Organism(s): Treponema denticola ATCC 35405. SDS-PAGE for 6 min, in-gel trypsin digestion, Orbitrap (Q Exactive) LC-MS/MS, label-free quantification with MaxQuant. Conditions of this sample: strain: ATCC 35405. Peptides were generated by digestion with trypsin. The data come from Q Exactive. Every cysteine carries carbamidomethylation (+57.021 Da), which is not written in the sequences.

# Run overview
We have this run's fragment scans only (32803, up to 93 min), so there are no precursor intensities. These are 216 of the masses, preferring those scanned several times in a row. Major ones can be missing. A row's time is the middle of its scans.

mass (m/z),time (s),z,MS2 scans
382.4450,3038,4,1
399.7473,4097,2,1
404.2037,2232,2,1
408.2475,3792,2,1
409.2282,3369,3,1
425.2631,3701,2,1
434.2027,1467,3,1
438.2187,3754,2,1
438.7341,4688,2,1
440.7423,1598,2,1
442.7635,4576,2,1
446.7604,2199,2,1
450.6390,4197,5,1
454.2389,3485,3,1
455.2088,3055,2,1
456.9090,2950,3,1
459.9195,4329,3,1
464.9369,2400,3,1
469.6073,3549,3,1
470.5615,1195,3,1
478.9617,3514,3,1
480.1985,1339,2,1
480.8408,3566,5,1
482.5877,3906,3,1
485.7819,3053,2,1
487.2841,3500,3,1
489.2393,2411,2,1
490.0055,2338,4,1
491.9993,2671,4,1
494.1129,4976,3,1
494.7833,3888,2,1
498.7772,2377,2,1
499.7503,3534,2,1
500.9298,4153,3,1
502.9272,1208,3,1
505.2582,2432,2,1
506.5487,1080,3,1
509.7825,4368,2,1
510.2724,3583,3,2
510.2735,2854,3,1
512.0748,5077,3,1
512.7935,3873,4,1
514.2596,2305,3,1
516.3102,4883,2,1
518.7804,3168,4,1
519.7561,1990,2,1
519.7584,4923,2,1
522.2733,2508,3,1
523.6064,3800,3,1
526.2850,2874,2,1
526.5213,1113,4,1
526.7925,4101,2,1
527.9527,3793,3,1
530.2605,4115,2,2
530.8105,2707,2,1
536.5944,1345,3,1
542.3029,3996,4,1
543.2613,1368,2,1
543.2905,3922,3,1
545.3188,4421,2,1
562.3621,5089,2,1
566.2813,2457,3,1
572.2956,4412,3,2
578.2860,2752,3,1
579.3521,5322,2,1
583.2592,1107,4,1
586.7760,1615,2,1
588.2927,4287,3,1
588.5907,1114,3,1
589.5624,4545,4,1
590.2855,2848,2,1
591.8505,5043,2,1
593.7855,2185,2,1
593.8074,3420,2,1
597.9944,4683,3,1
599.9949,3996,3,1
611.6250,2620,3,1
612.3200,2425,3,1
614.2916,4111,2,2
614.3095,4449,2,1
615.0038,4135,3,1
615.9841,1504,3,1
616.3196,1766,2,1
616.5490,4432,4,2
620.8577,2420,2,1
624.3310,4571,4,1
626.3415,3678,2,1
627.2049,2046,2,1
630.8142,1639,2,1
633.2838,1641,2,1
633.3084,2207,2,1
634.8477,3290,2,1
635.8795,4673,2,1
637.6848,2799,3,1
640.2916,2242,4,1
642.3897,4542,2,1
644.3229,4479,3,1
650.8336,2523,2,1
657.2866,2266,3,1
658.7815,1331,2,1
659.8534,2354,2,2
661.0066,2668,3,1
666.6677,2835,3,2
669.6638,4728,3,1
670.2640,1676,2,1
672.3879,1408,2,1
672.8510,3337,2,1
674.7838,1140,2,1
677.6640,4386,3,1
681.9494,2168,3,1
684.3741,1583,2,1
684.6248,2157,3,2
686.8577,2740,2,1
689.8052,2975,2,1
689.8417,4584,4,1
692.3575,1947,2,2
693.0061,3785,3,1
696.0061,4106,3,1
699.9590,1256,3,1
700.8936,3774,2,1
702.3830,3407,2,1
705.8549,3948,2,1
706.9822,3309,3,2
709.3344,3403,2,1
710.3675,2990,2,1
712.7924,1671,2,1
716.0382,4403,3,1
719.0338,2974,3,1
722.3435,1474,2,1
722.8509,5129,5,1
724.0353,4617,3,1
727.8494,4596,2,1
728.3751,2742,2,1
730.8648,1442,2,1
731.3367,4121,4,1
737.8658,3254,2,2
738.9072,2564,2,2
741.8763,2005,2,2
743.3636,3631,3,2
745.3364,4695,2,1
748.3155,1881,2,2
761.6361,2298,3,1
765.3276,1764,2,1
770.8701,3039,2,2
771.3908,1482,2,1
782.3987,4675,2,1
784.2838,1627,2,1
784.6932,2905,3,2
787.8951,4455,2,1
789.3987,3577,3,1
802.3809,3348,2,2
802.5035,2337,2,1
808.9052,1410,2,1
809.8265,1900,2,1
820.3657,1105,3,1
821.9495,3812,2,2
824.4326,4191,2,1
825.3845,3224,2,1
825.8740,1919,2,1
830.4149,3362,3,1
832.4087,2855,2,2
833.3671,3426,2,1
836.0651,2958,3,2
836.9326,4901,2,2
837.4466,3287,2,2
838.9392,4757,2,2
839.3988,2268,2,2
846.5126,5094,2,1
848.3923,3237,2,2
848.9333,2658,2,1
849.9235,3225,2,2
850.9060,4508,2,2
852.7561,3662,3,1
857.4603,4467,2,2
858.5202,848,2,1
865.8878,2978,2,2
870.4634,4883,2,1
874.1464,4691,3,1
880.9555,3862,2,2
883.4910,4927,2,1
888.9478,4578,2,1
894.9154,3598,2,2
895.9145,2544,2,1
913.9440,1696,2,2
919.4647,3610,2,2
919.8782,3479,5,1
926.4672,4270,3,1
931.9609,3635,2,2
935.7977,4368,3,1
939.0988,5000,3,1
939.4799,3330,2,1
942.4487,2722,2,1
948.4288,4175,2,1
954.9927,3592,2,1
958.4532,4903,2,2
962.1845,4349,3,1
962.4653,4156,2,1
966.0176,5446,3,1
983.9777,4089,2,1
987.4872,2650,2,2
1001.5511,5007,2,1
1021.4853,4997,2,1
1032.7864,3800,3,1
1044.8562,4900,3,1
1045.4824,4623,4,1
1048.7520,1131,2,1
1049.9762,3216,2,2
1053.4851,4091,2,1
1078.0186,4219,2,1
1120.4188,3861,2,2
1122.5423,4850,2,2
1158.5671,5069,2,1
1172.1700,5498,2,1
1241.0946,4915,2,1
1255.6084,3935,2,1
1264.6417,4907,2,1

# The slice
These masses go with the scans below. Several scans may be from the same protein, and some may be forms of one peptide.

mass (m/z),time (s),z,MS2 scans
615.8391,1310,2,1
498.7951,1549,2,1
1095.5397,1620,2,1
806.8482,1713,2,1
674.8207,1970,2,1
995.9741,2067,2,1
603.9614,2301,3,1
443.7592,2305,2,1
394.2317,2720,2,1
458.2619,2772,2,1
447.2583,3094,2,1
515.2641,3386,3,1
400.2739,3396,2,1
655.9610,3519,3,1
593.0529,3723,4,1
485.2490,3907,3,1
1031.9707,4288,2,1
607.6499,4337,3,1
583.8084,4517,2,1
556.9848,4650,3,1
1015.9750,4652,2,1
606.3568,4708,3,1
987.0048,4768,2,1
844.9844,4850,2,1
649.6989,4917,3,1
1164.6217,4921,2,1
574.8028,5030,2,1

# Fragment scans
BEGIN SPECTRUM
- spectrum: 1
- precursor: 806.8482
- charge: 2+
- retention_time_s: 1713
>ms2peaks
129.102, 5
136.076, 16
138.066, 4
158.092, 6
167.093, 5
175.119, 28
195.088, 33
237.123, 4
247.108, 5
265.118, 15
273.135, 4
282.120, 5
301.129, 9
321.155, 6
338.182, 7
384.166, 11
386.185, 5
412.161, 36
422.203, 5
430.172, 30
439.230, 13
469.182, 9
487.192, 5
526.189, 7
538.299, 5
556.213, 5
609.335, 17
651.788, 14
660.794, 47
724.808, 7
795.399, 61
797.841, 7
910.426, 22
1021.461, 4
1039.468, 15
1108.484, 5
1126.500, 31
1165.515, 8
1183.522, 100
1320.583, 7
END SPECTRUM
Candidates:
1) EYHGSEDGEAVTYR (prob. 0.99)
Source protein: Uncharacterized protein (TDE_0355, Q73QT8)
Assigned peaks: y1 (175.119), y2 (338.182), y3 (439.230), y4 (538.299), y5 (609.335), y7 (795.399), y8 (910.426), y9 (1039.468), y10 (1126.500), y11 (1183.522), y12 (1320.583), y12^2 (660.794), b3 (430.172), b4 (487.192), y1-NH3 (158.092), y2-NH3 (321.155), y3-NH3 (422.203), y9-H2O (1021.461), y10-H2O (1108.484), y11-H2O (1165.515), y12-H2O^2 (651.788), b3-H2O (412.161), b4-H2O (469.182), b5-H2O (556.213), a2 (265.118), precursor-H2O^2 (797.841), internal-HG-CO (167.093), internal-HG (195.088), internal-YH-CO (273.135), internal-HGS (282.120), internal-YH (301.129), immonium Y (136.076)

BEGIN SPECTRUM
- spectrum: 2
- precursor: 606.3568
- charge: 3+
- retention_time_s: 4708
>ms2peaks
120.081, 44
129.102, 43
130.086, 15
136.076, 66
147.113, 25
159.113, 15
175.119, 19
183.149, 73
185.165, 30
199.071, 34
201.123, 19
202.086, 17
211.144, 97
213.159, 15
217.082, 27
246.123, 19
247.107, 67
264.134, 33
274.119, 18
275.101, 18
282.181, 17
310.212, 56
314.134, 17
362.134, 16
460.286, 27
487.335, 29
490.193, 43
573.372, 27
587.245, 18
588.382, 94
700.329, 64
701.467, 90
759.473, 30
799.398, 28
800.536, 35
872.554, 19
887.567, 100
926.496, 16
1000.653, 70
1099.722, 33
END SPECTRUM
Candidates:
1) QYSEPLVLSVITALRK (prob. 0.99)
Source protein: HEAT repeat domain-containing protein (TDE_1319, Q73N37)
Assigned peaks: y1 (147.113), y4 (487.335), y5 (588.382), y6 (701.467), y7 (800.536), y8 (887.567), y9 (1000.653), y10 (1099.722), y1-H2O (129.102), y1-NH3 (130.086), b2-H2O (274.119), b2-NH3 (275.101), b3-NH3 (362.134), b4-H2O (490.193), b5-H2O (587.245), b6-H2O (700.329), b7-H2O (799.398), a2 (264.134), internal-PL-CO (183.149), internal-LV-CO (185.165), internal-SE-H2O (199.071), internal-LS (201.123), internal-PL (211.144), internal-LV (213.159), internal-SE (217.082), internal-PLV (310.212), internal-SEP (314.134), immonium Y (136.076)

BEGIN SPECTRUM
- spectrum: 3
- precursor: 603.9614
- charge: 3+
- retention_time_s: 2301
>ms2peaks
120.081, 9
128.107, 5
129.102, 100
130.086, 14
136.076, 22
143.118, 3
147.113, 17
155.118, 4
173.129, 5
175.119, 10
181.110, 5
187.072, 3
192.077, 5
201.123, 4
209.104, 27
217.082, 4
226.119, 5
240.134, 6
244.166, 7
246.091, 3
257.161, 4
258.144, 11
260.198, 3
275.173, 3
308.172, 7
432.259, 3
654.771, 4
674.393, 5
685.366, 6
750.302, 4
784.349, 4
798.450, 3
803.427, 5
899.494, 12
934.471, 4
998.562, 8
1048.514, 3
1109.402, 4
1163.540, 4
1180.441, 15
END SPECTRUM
Candidates:
1) LKADEDDRFDTDLQK with an M+1 precursor (prob. 0.60)
Source protein: PBS lyase HEAT-like repeat domain protein (TDE_0437, Q73QK6), if the peptide is right
Assigned peaks: y1 (147.113), y2 (275.173), y13^2 (784.349), y1-H2O (129.102), y1-NH3 (130.086), y2-H2O (257.161), y2-NH3 (258.144), immonium F (120.081)

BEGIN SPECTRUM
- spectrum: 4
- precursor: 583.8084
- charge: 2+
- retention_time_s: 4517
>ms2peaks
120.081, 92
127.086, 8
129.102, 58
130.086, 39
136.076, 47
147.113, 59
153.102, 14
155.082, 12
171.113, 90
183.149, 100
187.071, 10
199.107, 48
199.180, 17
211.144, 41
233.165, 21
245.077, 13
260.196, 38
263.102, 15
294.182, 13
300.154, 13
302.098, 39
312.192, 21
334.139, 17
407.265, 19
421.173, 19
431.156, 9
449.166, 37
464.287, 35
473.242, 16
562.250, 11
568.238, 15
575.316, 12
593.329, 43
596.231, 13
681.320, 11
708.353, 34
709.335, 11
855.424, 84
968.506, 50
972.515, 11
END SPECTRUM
Candidates:
1) TPLFDEGFLK (prob. 0.99)
Source protein: Proline iminopeptidase (pip, Q73J01)
Assigned peaks: y1 (147.113), y2 (260.196), y3 (407.265), y4 (464.287), y5 (593.329), y6 (708.353), y7 (855.424), y8 (968.506), b2 (199.107), b3 (312.192), y1-H2O (129.102), y1-NH3 (130.086), y5-H2O (575.316), b3-H2O (294.182), a2 (171.113), internal-PL-CO (183.149), internal-EG (187.071), internal-PL (211.144), internal-DE (245.077), internal-FD (263.102), internal-DEG (302.098), internal-EGF (334.139), internal-FDEG (449.166), internal-PLFD (473.242), immonium F (120.081)

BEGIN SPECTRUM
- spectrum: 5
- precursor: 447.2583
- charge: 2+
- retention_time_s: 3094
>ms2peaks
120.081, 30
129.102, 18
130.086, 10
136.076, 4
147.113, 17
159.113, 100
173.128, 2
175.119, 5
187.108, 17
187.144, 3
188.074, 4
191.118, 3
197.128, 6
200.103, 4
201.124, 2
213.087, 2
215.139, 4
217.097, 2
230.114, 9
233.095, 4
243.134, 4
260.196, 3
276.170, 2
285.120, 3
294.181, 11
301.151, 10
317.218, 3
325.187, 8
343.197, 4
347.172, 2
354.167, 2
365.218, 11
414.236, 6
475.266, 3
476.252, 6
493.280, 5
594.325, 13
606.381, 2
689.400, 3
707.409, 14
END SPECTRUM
Candidates:
1) SVLTQAFK (prob. 0.99)
Source protein: PBS lyase HEAT-like repeat domain protein (TDE_0437, Q73QK6)
Assigned peaks: y1 (147.113), y2 (294.181), y3 (365.218), y4 (493.280), y5 (594.325), y6 (707.409), b2 (187.108), y1-H2O (129.102), y1-NH3 (130.086), y2-H2O (276.170), y4-H2O (475.266), y4-NH3 (476.252), y6-H2O (689.400), a2 (159.113), internal-LT-CO (187.144), internal-LT-H2O (197.128), internal-QA (200.103), internal-LT (215.139), internal-TQ (230.114), internal-TQA (301.151), internal-LTQ-H2O (325.187), internal-LTQ (343.197), internal-QAF (347.172), internal-LTQA (414.236), immonium F (120.081)

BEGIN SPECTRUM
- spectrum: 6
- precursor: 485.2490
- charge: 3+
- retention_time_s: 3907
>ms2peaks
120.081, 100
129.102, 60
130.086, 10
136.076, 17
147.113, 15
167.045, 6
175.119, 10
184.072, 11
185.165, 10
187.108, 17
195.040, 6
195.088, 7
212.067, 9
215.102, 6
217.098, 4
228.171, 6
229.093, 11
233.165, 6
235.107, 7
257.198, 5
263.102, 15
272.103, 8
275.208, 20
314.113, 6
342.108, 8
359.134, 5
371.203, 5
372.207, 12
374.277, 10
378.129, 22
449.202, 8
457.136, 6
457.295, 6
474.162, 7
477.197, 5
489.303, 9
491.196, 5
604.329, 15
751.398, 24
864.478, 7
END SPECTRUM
Candidates:
1) NNFDVIFDDVKK (prob. 0.99)
Source protein: PBS lyase HEAT-like repeat domain protein (TDE_0437, Q73QK6)
Assigned peaks: y1 (147.113), y2 (275.208), y3 (374.277), y4 (489.303), y5 (604.329), y6 (751.398), y7 (864.478), b2 (229.093), y1-H2O (129.102), y1-NH3 (130.086), y2-H2O (257.198), b2-NH3 (212.067), b3-NH3 (359.134), b4-NH3 (474.162), internal-DV-CO (187.108), internal-DV (215.102), internal-VK (228.171), internal-FD-CO (235.107), internal-FD (263.102), internal-FDD (378.129), internal-FDDV (477.197), immonium F (120.081)

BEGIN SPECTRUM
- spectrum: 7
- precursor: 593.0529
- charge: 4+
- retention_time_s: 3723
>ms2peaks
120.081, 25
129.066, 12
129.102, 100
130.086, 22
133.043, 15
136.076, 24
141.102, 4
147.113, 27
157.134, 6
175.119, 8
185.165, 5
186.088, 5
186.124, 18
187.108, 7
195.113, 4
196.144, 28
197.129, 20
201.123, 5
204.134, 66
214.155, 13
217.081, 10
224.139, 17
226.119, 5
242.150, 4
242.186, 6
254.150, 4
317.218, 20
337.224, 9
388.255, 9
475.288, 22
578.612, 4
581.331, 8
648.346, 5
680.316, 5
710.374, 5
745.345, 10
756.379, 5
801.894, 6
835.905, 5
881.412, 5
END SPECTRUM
Candidates:
1) QILKDEESEYRDLCISAIGK with an M+2 precursor (prob. 0.90)
Source protein: PBS lyase HEAT-like repeat domain protein (TDE_0437, Q73QK6)
Assigned peaks: y1 (147.113), y2 (204.134), y3 (317.218), y4 (388.255), y5 (475.288), y11^2 (648.346), y13^2 (756.379), b2 (242.150), y1-H2O (129.102), y1-NH3 (130.086), y2-H2O (186.124), y2-NH3 (187.108), b2-H2O (224.139), b3-H2O (337.224), b5-NH3 (581.331), b6-NH3 (710.374), b12-NH3^2 (745.345), b13-NH3^2 (801.894), b14-H2O^2 (881.412), a2 (214.155), internal-IS (201.123), internal-ES (217.081), internal-LK (242.186), immonium C(cam) (133.043), immonium Y (136.076)

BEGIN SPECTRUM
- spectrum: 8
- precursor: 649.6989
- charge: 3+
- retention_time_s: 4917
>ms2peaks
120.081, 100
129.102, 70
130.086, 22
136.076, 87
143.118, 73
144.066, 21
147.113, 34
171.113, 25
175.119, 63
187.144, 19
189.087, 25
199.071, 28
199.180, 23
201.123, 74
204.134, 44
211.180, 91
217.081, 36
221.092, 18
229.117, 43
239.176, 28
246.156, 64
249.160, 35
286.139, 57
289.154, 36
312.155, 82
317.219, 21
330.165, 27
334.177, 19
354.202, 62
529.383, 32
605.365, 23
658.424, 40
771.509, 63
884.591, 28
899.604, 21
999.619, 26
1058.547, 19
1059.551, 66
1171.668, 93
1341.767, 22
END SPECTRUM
Candidates:
1) DTILYGIGDDILELIKR (prob. 0.99)
Source protein: PBS lyase HEAT-like repeat domain protein (TDE_0437, Q73QK6)
Assigned peaks: y1 (175.119), y4 (529.383), y5 (658.424), y6 (771.509), y7 (884.591), y8 (999.619), y10 (1171.668), y12 (1341.767), b2 (217.081), b3 (330.165), b2-H2O (199.071), b3-H2O (312.155), a2 (189.087), internal-IGD (286.139), internal-LYG (334.177), immonium Y (136.076)

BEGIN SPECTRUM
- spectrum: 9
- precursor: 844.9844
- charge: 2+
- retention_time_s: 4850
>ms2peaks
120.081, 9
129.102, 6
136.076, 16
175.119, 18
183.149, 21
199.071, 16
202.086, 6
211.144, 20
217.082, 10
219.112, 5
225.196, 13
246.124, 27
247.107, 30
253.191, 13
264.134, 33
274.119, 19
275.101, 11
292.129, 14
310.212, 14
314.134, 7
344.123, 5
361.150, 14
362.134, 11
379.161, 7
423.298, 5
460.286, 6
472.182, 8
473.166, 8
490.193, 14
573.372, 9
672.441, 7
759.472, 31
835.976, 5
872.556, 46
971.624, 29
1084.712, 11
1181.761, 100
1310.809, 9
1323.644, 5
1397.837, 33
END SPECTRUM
Against scan 2, this peptide measures about 128.09 Da lighter. Shifted by that mass: that scan's y5 to 460.286 (y4 here), y6 to 573.372 (y5 here), y7 to 672.441 (y6 here), y8 to 759.472 (y7 here), y9 to 872.556 (y8 here).
Candidates:
1) QYSEPLVLSVITALR (prob. 0.99)
Source protein: HEAT repeat domain-containing protein (TDE_1319, Q73N37)
Assigned peaks: y1 (175.119), y4 (460.286), y5 (573.372), y6 (672.441), y7 (759.472), y8 (872.556), y9 (971.624), y10 (1084.712), y11 (1181.761), y12 (1310.809), y13 (1397.837), b2 (292.129), b3 (379.161), b2-H2O (274.119), b2-NH3 (275.101), b3-H2O (361.150), b3-NH3 (362.134), b4-H2O (490.193), a2 (264.134), precursor-H2O^2 (835.976), internal-PL-CO (183.149), internal-SE-H2O (199.071), internal-PL (211.144), internal-SE (217.082), internal-PLV (310.212), internal-SEP (314.134), internal-PLVL (423.298), immonium Y (136.076)

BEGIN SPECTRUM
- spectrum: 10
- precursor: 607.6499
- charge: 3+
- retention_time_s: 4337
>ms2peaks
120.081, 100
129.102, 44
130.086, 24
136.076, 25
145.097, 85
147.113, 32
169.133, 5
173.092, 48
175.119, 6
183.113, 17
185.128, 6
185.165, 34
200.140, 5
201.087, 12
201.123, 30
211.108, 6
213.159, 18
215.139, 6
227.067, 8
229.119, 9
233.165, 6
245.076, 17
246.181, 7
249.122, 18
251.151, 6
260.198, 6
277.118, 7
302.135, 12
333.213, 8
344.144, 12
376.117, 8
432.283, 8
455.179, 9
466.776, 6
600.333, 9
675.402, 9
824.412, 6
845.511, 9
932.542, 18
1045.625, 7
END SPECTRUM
Candidates:
1) TAEVEDMLSGIKDVSVK (prob. 0.99)
Source protein: Methyl-accepting chemotaxis protein (TDE_2496, Q73JT9)
Assigned peaks: y1 (147.113), y2 (246.181), y3 (333.213), y4 (432.283), y6 (675.402), y8 (845.511), y9 (932.542), y9^2 (466.776), y10 (1045.625), b2 (173.092), b3 (302.135), y1-H2O (129.102), y1-NH3 (130.086), a2 (145.097), internal-VED (344.144), internal-EDM (376.117)

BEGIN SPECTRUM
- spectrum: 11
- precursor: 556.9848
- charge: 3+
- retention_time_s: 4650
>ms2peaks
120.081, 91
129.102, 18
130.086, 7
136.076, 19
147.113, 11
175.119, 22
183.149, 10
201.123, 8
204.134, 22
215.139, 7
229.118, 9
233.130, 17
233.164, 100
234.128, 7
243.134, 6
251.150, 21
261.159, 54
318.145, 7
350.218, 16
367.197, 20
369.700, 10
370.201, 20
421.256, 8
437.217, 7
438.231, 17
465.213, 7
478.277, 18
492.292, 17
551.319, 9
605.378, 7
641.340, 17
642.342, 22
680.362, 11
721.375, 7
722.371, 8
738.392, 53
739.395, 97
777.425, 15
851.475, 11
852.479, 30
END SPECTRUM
Candidates:
1) LHVAALGDLVEIAYGK (prob. 0.99)
Source protein: Uncharacterized protein (TDE_0355, Q73QT8)
Assigned peaks: y1 (147.113), y2 (204.134), y3 (367.197), y4 (438.231), y5 (551.319), y6 (680.362), b2 (251.150), b3 (350.218), b4 (421.256), b5 (492.292), b6 (605.378), b8 (777.425), y1-H2O (129.102), y1-NH3 (130.086), immonium Y (136.076)

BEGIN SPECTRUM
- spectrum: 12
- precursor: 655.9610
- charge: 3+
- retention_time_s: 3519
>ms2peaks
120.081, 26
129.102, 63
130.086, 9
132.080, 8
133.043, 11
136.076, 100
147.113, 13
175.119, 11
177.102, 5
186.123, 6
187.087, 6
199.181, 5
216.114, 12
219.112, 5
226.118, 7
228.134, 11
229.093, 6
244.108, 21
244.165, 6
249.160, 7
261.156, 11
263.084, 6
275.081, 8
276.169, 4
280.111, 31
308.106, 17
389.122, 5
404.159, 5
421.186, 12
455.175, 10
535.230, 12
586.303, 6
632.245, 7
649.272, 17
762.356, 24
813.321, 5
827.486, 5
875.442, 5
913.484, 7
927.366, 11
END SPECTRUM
Candidates:
1) CFFKDDNYILNNCNK with an M+1 precursor (prob. 0.99)
Source protein: Proline iminopeptidase (pip, Q73J01)
Assigned peaks: y1 (147.113), y2 (261.156), y3 (421.186), y4 (535.230), y5 (649.272), y6 (762.356), y7 (875.442), b2 (308.106), b3 (455.175), b6 (813.321), b7 (927.366), y1-H2O (129.102), y1-NH3 (130.086), y3-NH3 (404.159), y5-NH3 (632.245), a1 (133.043), a2 (280.111), internal-LN (228.134), internal-NN (229.093), internal-NC (275.081), internal-FK (276.169), internal-NNC (389.122), immonium F (120.081), immonium Y (136.076)

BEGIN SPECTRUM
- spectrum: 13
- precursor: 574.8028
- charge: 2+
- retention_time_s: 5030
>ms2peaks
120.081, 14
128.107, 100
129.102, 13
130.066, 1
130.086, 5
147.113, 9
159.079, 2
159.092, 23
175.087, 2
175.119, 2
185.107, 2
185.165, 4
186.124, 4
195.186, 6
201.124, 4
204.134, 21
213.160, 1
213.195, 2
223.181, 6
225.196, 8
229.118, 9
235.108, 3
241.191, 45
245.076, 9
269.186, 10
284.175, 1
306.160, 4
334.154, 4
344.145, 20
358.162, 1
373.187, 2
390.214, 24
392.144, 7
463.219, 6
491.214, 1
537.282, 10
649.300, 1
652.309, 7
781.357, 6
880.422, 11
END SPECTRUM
Candidates: no reliable match

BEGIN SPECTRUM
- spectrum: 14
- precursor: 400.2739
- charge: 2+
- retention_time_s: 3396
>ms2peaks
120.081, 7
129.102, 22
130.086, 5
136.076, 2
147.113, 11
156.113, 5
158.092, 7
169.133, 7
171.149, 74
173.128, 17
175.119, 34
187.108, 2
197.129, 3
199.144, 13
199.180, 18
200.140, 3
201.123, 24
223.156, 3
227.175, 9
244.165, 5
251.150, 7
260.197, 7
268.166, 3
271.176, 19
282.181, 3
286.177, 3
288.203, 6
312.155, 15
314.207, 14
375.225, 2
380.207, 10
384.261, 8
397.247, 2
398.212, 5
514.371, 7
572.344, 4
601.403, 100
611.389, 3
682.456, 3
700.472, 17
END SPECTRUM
Candidates:
1) VVSIILR (prob. 0.98)
Source protein: Proline iminopeptidase (pip, Q73J01)
Assigned peaks: y1 (175.119), y2 (288.203), y4 (514.371), y5 (601.403), y6 (700.472), b2 (199.144), b3 (286.177), y1-NH3 (158.092), y2-NH3 (271.176), y3-NH3 (384.261), y6-H2O (682.456), b3-H2O (268.166), a2 (171.149), internal-SI-CO (173.128), internal-VS (187.108), internal-II-CO (199.180), internal-SI (201.123), internal-II (227.175), internal-SII (314.207)

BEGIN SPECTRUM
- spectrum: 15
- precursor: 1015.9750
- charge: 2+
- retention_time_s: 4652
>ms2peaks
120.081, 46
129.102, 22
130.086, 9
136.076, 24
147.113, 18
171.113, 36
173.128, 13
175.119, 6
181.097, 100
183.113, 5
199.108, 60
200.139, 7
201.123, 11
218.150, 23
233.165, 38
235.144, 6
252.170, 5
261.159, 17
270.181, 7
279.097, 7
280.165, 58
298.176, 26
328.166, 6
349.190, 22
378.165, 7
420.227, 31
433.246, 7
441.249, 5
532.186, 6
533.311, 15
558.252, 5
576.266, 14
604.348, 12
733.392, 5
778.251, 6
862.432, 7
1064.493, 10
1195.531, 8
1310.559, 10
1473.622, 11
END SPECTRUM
Candidates:
1) LFPTVYDMSDEEALAMAK (prob. 0.99)
Source protein: Proline iminopeptidase (pip, Q73J01)
Assigned peaks: y1 (147.113), y2 (218.150), y3 (349.190), y4 (420.227), y5 (533.311), y6 (604.348), y7 (733.392), y8 (862.432), y10 (1064.493), y11 (1195.531), y12 (1310.559), y13 (1473.622), b2 (261.159), y1-H2O (129.102), y1-NH3 (130.086), y2-H2O (200.139), y2-NH3 (201.123), b4-H2O (441.249), a2 (233.165), internal-PT-CO (171.113), internal-PT-H2O (181.097), internal-PT (199.108), internal-YD (279.097), internal-PTV-H2O (280.165), internal-PTV (298.176), internal-VYD (378.165), internal-PTVYD (576.266), immonium F (120.081), immonium Y (136.076)

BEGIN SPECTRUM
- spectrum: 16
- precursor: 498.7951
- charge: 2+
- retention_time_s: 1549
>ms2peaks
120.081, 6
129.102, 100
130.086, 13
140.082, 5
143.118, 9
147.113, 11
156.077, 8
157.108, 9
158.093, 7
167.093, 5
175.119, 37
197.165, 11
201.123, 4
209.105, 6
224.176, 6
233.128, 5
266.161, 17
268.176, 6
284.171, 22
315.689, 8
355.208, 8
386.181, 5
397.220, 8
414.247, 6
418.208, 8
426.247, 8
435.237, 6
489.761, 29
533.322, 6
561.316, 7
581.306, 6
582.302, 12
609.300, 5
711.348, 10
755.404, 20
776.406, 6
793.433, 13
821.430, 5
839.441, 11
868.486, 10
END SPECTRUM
Candidates:
1) KLSLEAAHK (prob. 0.99)
Source protein: Proline iminopeptidase (pip, Q73J01)
Assigned peaks: y1 (147.113), y2 (284.171), y3 (355.208), y4 (426.247), y7 (755.404), y8 (868.486), y1-H2O (129.102), y1-NH3 (130.086), y2-H2O (266.161), b2-H2O (224.176)

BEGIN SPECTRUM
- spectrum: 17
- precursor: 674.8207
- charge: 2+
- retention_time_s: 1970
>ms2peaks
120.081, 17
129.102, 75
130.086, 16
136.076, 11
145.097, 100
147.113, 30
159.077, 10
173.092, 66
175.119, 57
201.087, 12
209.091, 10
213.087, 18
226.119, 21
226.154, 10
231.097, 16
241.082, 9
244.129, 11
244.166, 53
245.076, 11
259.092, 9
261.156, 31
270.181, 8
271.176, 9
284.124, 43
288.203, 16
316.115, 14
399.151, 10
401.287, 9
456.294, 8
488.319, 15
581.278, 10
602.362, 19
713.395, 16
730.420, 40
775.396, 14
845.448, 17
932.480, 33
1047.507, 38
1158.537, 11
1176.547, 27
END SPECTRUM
Candidates:
1) TAEDSDQNSIIR (prob. 0.99)
Source protein: PBS lyase HEAT-like repeat domain protein (TDE_0437, Q73QK6)
Assigned peaks: y1 (175.119), y2 (288.203), y3 (401.287), y4 (488.319), y5 (602.362), y6 (730.420), y7 (845.448), y8 (932.480), y9 (1047.507), y10 (1176.547), b2 (173.092), y2-NH3 (271.176), y6-NH3 (713.395), y10-H2O (1158.537), b3-H2O (284.124), b4-H2O (399.151), a2 (145.097), internal-AE (201.087), internal-ED (245.076), internal-AED (316.115)

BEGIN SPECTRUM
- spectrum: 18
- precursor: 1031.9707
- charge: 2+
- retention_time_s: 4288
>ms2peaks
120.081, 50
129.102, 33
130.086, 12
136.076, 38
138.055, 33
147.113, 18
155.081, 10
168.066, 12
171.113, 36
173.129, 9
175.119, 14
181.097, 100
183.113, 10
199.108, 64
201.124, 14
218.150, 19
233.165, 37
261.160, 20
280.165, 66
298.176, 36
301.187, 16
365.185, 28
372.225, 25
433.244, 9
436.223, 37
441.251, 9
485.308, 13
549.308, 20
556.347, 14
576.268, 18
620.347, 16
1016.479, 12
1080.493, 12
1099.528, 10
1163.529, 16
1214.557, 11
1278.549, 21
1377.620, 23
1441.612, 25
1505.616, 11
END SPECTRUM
Against scan 15, the neutral mass is about 31.99 Da heavier. Recurring here: scan 15's b2, y1 and y2. Moved by the same mass: scan 15's y13 to 1505.616.
Candidates:
1) LFPTVYDM(ox)SDEEALAM(ox)AK (prob. 0.99)
Source protein: Proline iminopeptidase (pip, Q73J01)
Assigned peaks: y1 (147.113), y2 (218.150), y3 (365.185), y4 (436.223), y5 (549.308), y6 (620.347), y10 (1080.493), y13 (1505.616), b2 (261.160), y1-H2O (129.102), y1-NH3 (130.086), y2-NH3 (201.124), y3-CH4SO (301.187), y4-CH4SO (372.225), y5-CH4SO (485.308), y6-CH4SO (556.347), y11-CH4SO (1163.529), y12-CH4SO (1278.549), y13-CH4SO (1441.612), b4-H2O (441.251), a2 (233.165), internal-PTV-H2O (280.165), internal-PTV (298.176), internal-PTVYD (576.268), immonium F (120.081), immonium Y (136.076)

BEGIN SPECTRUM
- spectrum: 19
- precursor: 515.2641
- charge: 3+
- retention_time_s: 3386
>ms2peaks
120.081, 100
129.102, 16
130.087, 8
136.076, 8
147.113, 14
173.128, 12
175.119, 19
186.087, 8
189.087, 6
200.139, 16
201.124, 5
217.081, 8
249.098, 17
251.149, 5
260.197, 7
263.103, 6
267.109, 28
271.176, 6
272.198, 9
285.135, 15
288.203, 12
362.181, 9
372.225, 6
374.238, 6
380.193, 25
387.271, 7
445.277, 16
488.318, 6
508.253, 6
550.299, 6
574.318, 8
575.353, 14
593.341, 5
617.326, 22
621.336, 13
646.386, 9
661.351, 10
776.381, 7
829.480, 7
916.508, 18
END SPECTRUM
Candidates:
1) EHLIGAFDSEANIK (prob. 0.99)
Source protein: Uncharacterized protein (TDE_0355, Q73QT8)
Assigned peaks: y1 (147.113), y2 (260.197), y3 (374.238), y4 (445.277), y5 (574.318), y6 (661.351), y7 (776.381), b2 (267.109), b3 (380.193), b5 (550.299), b6 (621.336), y1-H2O (129.102), y1-NH3 (130.087), b2-H2O (249.098), b3-H2O (362.181), a6 (593.341), internal-AN (186.087), internal-SE-CO (189.087), internal-SE (217.081), internal-HL (251.149), internal-FD (263.103), immonium F (120.081)

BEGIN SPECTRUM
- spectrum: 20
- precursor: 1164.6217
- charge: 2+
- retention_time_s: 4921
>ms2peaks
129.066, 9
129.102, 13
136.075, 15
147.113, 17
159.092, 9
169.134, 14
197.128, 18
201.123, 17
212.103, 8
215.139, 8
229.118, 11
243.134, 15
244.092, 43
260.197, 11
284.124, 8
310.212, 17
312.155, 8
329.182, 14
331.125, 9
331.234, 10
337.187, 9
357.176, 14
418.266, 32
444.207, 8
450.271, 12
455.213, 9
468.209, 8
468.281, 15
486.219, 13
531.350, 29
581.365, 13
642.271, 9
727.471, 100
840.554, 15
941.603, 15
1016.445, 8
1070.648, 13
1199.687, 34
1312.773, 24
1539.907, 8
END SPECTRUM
Candidates:
1) GADLESSENLIEETLPVLSALK (prob. 0.90)
Source protein: HEAT repeat domain-containing protein (TDE_1319, Q73N37)
Assigned peaks: y1 (147.113), y2 (260.197), y3 (331.234), y4 (418.266), y5 (531.350), y7 (727.471), y8 (840.554), y9 (941.603), y10 (1070.648), y11 (1199.687), y12 (1312.773), y14 (1539.907), b2 (129.066), b3 (244.092), b4 (357.176), b5 (486.219), b10 (1016.445), y1-H2O (129.102), b5-H2O (468.209), b7-H2O (642.271), a4 (329.182), internal-PV-CO (169.134), internal-PV (197.128), internal-LS (201.123), internal-TL (215.139), internal-DL (229.118), internal-LE (243.134), internal-LPV (310.212), internal-SEN (331.125), internal-SENL (444.207), internal-PVLSA (468.281), internal-PVLSAL (581.365)

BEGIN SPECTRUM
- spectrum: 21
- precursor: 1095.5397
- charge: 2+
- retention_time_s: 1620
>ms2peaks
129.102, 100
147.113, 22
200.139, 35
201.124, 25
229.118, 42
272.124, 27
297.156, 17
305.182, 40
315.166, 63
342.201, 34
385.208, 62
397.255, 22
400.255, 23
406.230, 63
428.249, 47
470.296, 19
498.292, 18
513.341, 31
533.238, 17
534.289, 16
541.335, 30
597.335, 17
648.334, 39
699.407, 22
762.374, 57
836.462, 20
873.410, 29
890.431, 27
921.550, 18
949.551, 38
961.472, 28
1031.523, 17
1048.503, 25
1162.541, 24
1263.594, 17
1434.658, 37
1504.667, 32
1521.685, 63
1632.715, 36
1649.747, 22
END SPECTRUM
Candidates:
1) AKDLLQSGNTNSAQNNQTGTK (prob. 0.99)
Source protein: PBS lyase HEAT-like repeat domain protein (TDE_0437, Q73QK6)
Assigned peaks: y1 (147.113), y3 (305.182), y4 (406.230), y5 (534.289), y6 (648.334), y7 (762.374), y8 (890.431), y9 (961.472), y10 (1048.503), y11 (1162.541), y12 (1263.594), y14 (1434.658), y15 (1521.685), y16 (1649.747), b2 (200.139), b3 (315.166), b4 (428.249), b5 (541.335), y1-H2O (129.102), y8-NH3 (873.410), y15-NH3 (1504.667), y16-NH3 (1632.715), b3-H2O (297.156), a4 (400.255), a5 (513.341), internal-DL-CO (201.124), internal-DL (229.118), internal-DLL (342.201), internal-KDLL (470.296)

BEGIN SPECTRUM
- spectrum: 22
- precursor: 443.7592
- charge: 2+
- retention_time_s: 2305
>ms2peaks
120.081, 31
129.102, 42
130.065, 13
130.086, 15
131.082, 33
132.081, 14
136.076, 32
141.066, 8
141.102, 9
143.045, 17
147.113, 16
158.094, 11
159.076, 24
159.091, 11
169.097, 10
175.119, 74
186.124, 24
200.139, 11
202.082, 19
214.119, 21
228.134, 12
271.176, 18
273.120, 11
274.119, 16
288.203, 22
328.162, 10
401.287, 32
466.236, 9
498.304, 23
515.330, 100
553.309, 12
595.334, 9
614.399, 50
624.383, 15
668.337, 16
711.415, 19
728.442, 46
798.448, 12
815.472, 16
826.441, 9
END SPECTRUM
Candidates:
1) ASNVNLLR (prob. 0.99)
Source protein: HEAT repeat domain-containing protein (TDE_1319, Q73N37)
Assigned peaks: y1 (175.119), y2 (288.203), y3 (401.287), y4 (515.330), y5 (614.399), y6 (728.442), y7 (815.472), b2 (159.076), b3 (273.120), y1-NH3 (158.094), y2-NH3 (271.176), y4-NH3 (498.304), y6-NH3 (711.415), y7-NH3 (798.448), b2-H2O (141.066), a2 (131.082), internal-NV-CO (186.124), internal-NL-CO (200.139), internal-SN (202.082), internal-NV (214.119), internal-NL (228.134), internal-NVN (328.162)

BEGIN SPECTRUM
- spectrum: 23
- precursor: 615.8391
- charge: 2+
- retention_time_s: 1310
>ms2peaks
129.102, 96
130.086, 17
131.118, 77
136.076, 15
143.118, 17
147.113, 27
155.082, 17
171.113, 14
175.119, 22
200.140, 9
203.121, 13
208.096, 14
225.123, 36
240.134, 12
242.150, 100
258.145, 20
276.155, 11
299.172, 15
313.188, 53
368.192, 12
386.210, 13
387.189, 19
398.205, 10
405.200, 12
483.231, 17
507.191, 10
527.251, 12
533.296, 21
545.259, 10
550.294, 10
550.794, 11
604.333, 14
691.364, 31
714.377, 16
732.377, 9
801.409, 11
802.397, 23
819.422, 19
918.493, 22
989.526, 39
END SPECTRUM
Candidates:
1) LQAVQSAKEEK (prob. 0.99)
Source protein: PBS lyase HEAT-like repeat domain protein (TDE_0437, Q73QK6)
Assigned peaks: y1 (147.113), y2 (276.155), y3 (405.200), y4 (533.296), y5 (604.333), y6 (691.364), y7 (819.422), y8 (918.493), y9 (989.526), b2 (242.150), b3 (313.188), y1-H2O (129.102), y1-NH3 (130.086), y2-H2O (258.145), y3-H2O (387.189), y7-H2O (801.409), y7-NH3 (802.397), y10-H2O^2 (550.294), b2-NH3 (225.123), internal-AV-CO (143.118), internal-AV (171.113), internal-AK (200.140), internal-QAV (299.172), y10-H2O^2 13C (550.794)

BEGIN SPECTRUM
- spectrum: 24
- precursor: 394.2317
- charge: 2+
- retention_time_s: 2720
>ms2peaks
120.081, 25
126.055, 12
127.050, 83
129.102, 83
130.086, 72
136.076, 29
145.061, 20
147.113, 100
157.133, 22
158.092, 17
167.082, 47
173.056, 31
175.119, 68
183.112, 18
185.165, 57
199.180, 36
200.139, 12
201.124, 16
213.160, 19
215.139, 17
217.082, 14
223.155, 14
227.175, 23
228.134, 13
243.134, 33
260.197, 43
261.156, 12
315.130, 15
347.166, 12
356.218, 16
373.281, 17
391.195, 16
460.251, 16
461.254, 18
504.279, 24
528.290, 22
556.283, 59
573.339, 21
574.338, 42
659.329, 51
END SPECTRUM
Candidates:
1) GDELLIK (prob. 0.90)
Source protein: HEAT repeat domain-containing protein (TDE_1319, Q73N37)
Assigned peaks: y1 (147.113), y2 (260.197), y3 (373.281), b2 (173.056), y1-H2O (129.102), y1-NH3 (130.086), a2 (145.061), internal-ELL (356.218)

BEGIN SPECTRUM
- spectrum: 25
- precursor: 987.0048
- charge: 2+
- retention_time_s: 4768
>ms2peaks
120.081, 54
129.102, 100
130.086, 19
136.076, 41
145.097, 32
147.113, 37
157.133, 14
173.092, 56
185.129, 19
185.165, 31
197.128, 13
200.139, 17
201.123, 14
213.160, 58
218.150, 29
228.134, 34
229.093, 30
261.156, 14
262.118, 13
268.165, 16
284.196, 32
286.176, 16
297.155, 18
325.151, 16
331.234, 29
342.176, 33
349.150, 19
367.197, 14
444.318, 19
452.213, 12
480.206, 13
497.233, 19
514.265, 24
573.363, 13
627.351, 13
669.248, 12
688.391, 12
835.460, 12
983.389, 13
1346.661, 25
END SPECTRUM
Candidates:
1) TALNNISFNYFDEILAK (prob. 0.99)
Source protein: HEAT repeat domain-containing protein (TDE_1319, Q73N37)
Assigned peaks: y1 (147.113), y2 (218.150), y3 (331.234), y4 (444.318), y5 (573.363), y6 (688.391), y7 (835.460), y11 (1346.661), b2 (173.092), b3 (286.176), b5 (514.265), b6 (627.351), y1-H2O (129.102), y1-NH3 (130.086), y2-H2O (200.139), y2-NH3 (201.123), b3-H2O (268.165), b5-NH3 (497.233), a2 (145.097), internal-AL-CO (157.133), internal-AL (185.129), internal-LN (228.134), internal-NN (229.093), internal-FN (262.118), internal-LNN (342.176), internal-SFN (349.150), immonium F (120.081), immonium Y (136.076)

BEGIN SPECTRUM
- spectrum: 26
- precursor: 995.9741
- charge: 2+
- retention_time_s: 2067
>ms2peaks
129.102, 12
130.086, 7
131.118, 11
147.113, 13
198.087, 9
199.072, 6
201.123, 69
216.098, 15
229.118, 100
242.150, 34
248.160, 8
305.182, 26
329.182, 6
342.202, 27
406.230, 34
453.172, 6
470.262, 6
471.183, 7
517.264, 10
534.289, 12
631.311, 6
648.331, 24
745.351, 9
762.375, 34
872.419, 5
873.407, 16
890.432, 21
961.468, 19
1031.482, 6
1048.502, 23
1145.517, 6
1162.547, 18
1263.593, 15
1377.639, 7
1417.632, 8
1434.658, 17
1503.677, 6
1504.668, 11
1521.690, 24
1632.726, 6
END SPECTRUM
Against scan 21, the neutral mass is about 199.13 Da lighter. Shared peaks include scan 21's y7, y8, y9, y10, y11, y12, y14 and y15. Moved by the same mass: scan 21's b4 to 229.118 (b2 here), b5 to 342.202 (b3 here).
Candidates:
1) DLLQSGNTNSAQNNQTGTK (prob. 0.99)
Source protein: PBS lyase HEAT-like repeat domain protein (TDE_0437, Q73QK6)
Assigned peaks: y1 (147.113), y2 (248.160), y3 (305.182), y4 (406.230), y5 (534.289), y6 (648.331), y7 (762.375), y8 (890.432), y9 (961.468), y10 (1048.502), y11 (1162.547), y12 (1263.593), y13 (1377.639), y14 (1434.658), y15 (1521.690), b2 (229.118), b3 (342.202), b4 (470.262), y1-H2O (129.102), y1-NH3 (130.086), y5-NH3 (517.264), y6-NH3 (631.311), y7-NH3 (745.351), y8-H2O (872.419), y8-NH3 (873.407), y10-NH3 (1031.482), y11-NH3 (1145.517), y14-NH3 (1417.632), y15-H2O (1503.677), y15-NH3 (1504.668), y16-NH3 (1632.726), a2 (201.123), internal-QS-H2O (198.087), internal-QS (216.098), internal-LQ (242.150), internal-LQS (329.182)

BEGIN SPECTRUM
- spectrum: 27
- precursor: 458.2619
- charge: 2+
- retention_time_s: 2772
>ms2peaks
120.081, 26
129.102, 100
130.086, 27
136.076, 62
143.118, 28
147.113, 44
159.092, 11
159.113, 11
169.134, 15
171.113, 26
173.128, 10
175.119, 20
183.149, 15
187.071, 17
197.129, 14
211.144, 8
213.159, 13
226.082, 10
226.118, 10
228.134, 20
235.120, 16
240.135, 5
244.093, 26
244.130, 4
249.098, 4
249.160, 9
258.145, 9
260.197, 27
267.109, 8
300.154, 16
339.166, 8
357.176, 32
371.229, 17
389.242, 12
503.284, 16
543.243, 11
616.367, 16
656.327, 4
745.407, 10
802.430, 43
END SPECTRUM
Candidates:
1) LGELNELK (prob. 0.99)
Source protein: HEAT repeat domain-containing protein (TDE_1319, Q73N37)
Assigned peaks: y1 (147.113), y2 (260.197), y3 (389.242), y4 (503.284), y5 (616.367), y6 (745.407), y7 (802.430), b2 (171.113), b3 (300.154), b6 (656.327), y1-H2O (129.102), y1-NH3 (130.086), y3-H2O (371.229), a2 (143.118), internal-ELN-H2O (339.166), internal-ELN (357.176)

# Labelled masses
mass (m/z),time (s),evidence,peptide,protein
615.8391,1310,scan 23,LQAVQSAKEEK,PBS lyase HEAT-like repeat domain protein (Q73QK6)
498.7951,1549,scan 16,KLSLEAAHK,pip
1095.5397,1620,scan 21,AKDLLQSGNTNSAQNNQTGTK,PBS lyase HEAT-like repeat domain protein (Q73QK6)
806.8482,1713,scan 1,EYHGSEDGEAVTYR,Uncharacterized protein (Q73QT8)
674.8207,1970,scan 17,TAEDSDQNSIIR,PBS lyase HEAT-like repeat domain protein (Q73QK6)
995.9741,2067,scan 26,DLLQSGNTNSAQNNQTGTK,PBS lyase HEAT-like repeat domain protein (Q73QK6)
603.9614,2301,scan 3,LKADEDDRFDTDLQK with an M+1 precursor (uncertain),"PBS lyase HEAT-like repeat domain protein (Q73QK6), if the peptide is right"
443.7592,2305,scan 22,ASNVNLLR,HEAT repeat domain-containing protein (Q73N37)
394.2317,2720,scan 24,GDELLIK,HEAT repeat domain-containing protein (Q73N37)
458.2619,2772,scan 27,LGELNELK,HEAT repeat domain-containing protein (Q73N37)
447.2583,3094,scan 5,SVLTQAFK,PBS lyase HEAT-like repeat domain protein (Q73QK6)
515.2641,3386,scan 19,EHLIGAFDSEANIK,Uncharacterized protein (Q73QT8)
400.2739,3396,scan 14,VVSIILR,pip
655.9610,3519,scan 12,CFFKDDNYILNNCNK with an M+1 precursor,pip
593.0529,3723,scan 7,QILKDEESEYRDLCISAIGK with an M+2 precursor,PBS lyase HEAT-like repeat domain protein (Q73QK6)
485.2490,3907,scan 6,NNFDVIFDDVKK,PBS lyase HEAT-like repeat domain protein (Q73QK6)
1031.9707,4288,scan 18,LFPTVYDM(ox)SDEEALAM(ox)AK,pip
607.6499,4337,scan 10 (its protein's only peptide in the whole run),TAEVEDMLSGIKDVSVK,Methyl-accepting chemotaxis protein (Q73JT9) (rests on one peptide)
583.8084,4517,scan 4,TPLFDEGFLK,pip
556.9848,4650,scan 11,LHVAALGDLVEIAYGK,Uncharacterized protein (Q73QT8)
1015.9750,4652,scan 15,LFPTVYDMSDEEALAMAK,pip
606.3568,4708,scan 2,QYSEPLVLSVITALRK,HEAT repeat domain-containing protein (Q73N37)
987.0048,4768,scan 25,TALNNISFNYFDEILAK,HEAT repeat domain-containing protein (Q73N37)
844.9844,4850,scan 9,QYSEPLVLSVITALR,HEAT repeat domain-containing protein (Q73N37)
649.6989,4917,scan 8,DTILYGIGDDILELIKR,PBS lyase HEAT-like repeat domain protein (Q73QK6)
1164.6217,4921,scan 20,GADLESSENLIEETLPVLSALK,HEAT repeat domain-containing protein (Q73N37)
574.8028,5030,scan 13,unknown,-

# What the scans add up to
- Scans 1, 11 and 19: 3 peptides of Uncharacterized protein (TDE_0355, Q73QT8). These scans cover residues 12-25, 48-63 and 140-153 of its 190 residues.
- Scans 2, 9, 20, 22, 24, 25 and 27: 7 peptides of HEAT repeat domain-containing protein (TDE_1319, Q73N37). These scans cover residues 90-97, 152-159, 195-211, 255-276, 301-307 and 340-355 of its 390 residues.
- Scans 4, 12, 14, 15, 16 and 18: 5 peptides of Proline iminopeptidase (pip, Q73J01). These scans cover residues 8-17, 127-133, 189-197, 208-225 and 235-249 of its 313 residues.
- Scans 5, 6, 7, 8, 17, 21, 23 and 26: 8 peptides of PBS lyase HEAT-like repeat domain protein (TDE_0437, Q73QK6). These scans cover residues 62-78, 159-178, 229-240, 288-295, 303-313, 377-388 and 469-489 of its 489 residues. Scan 3 may belong here too.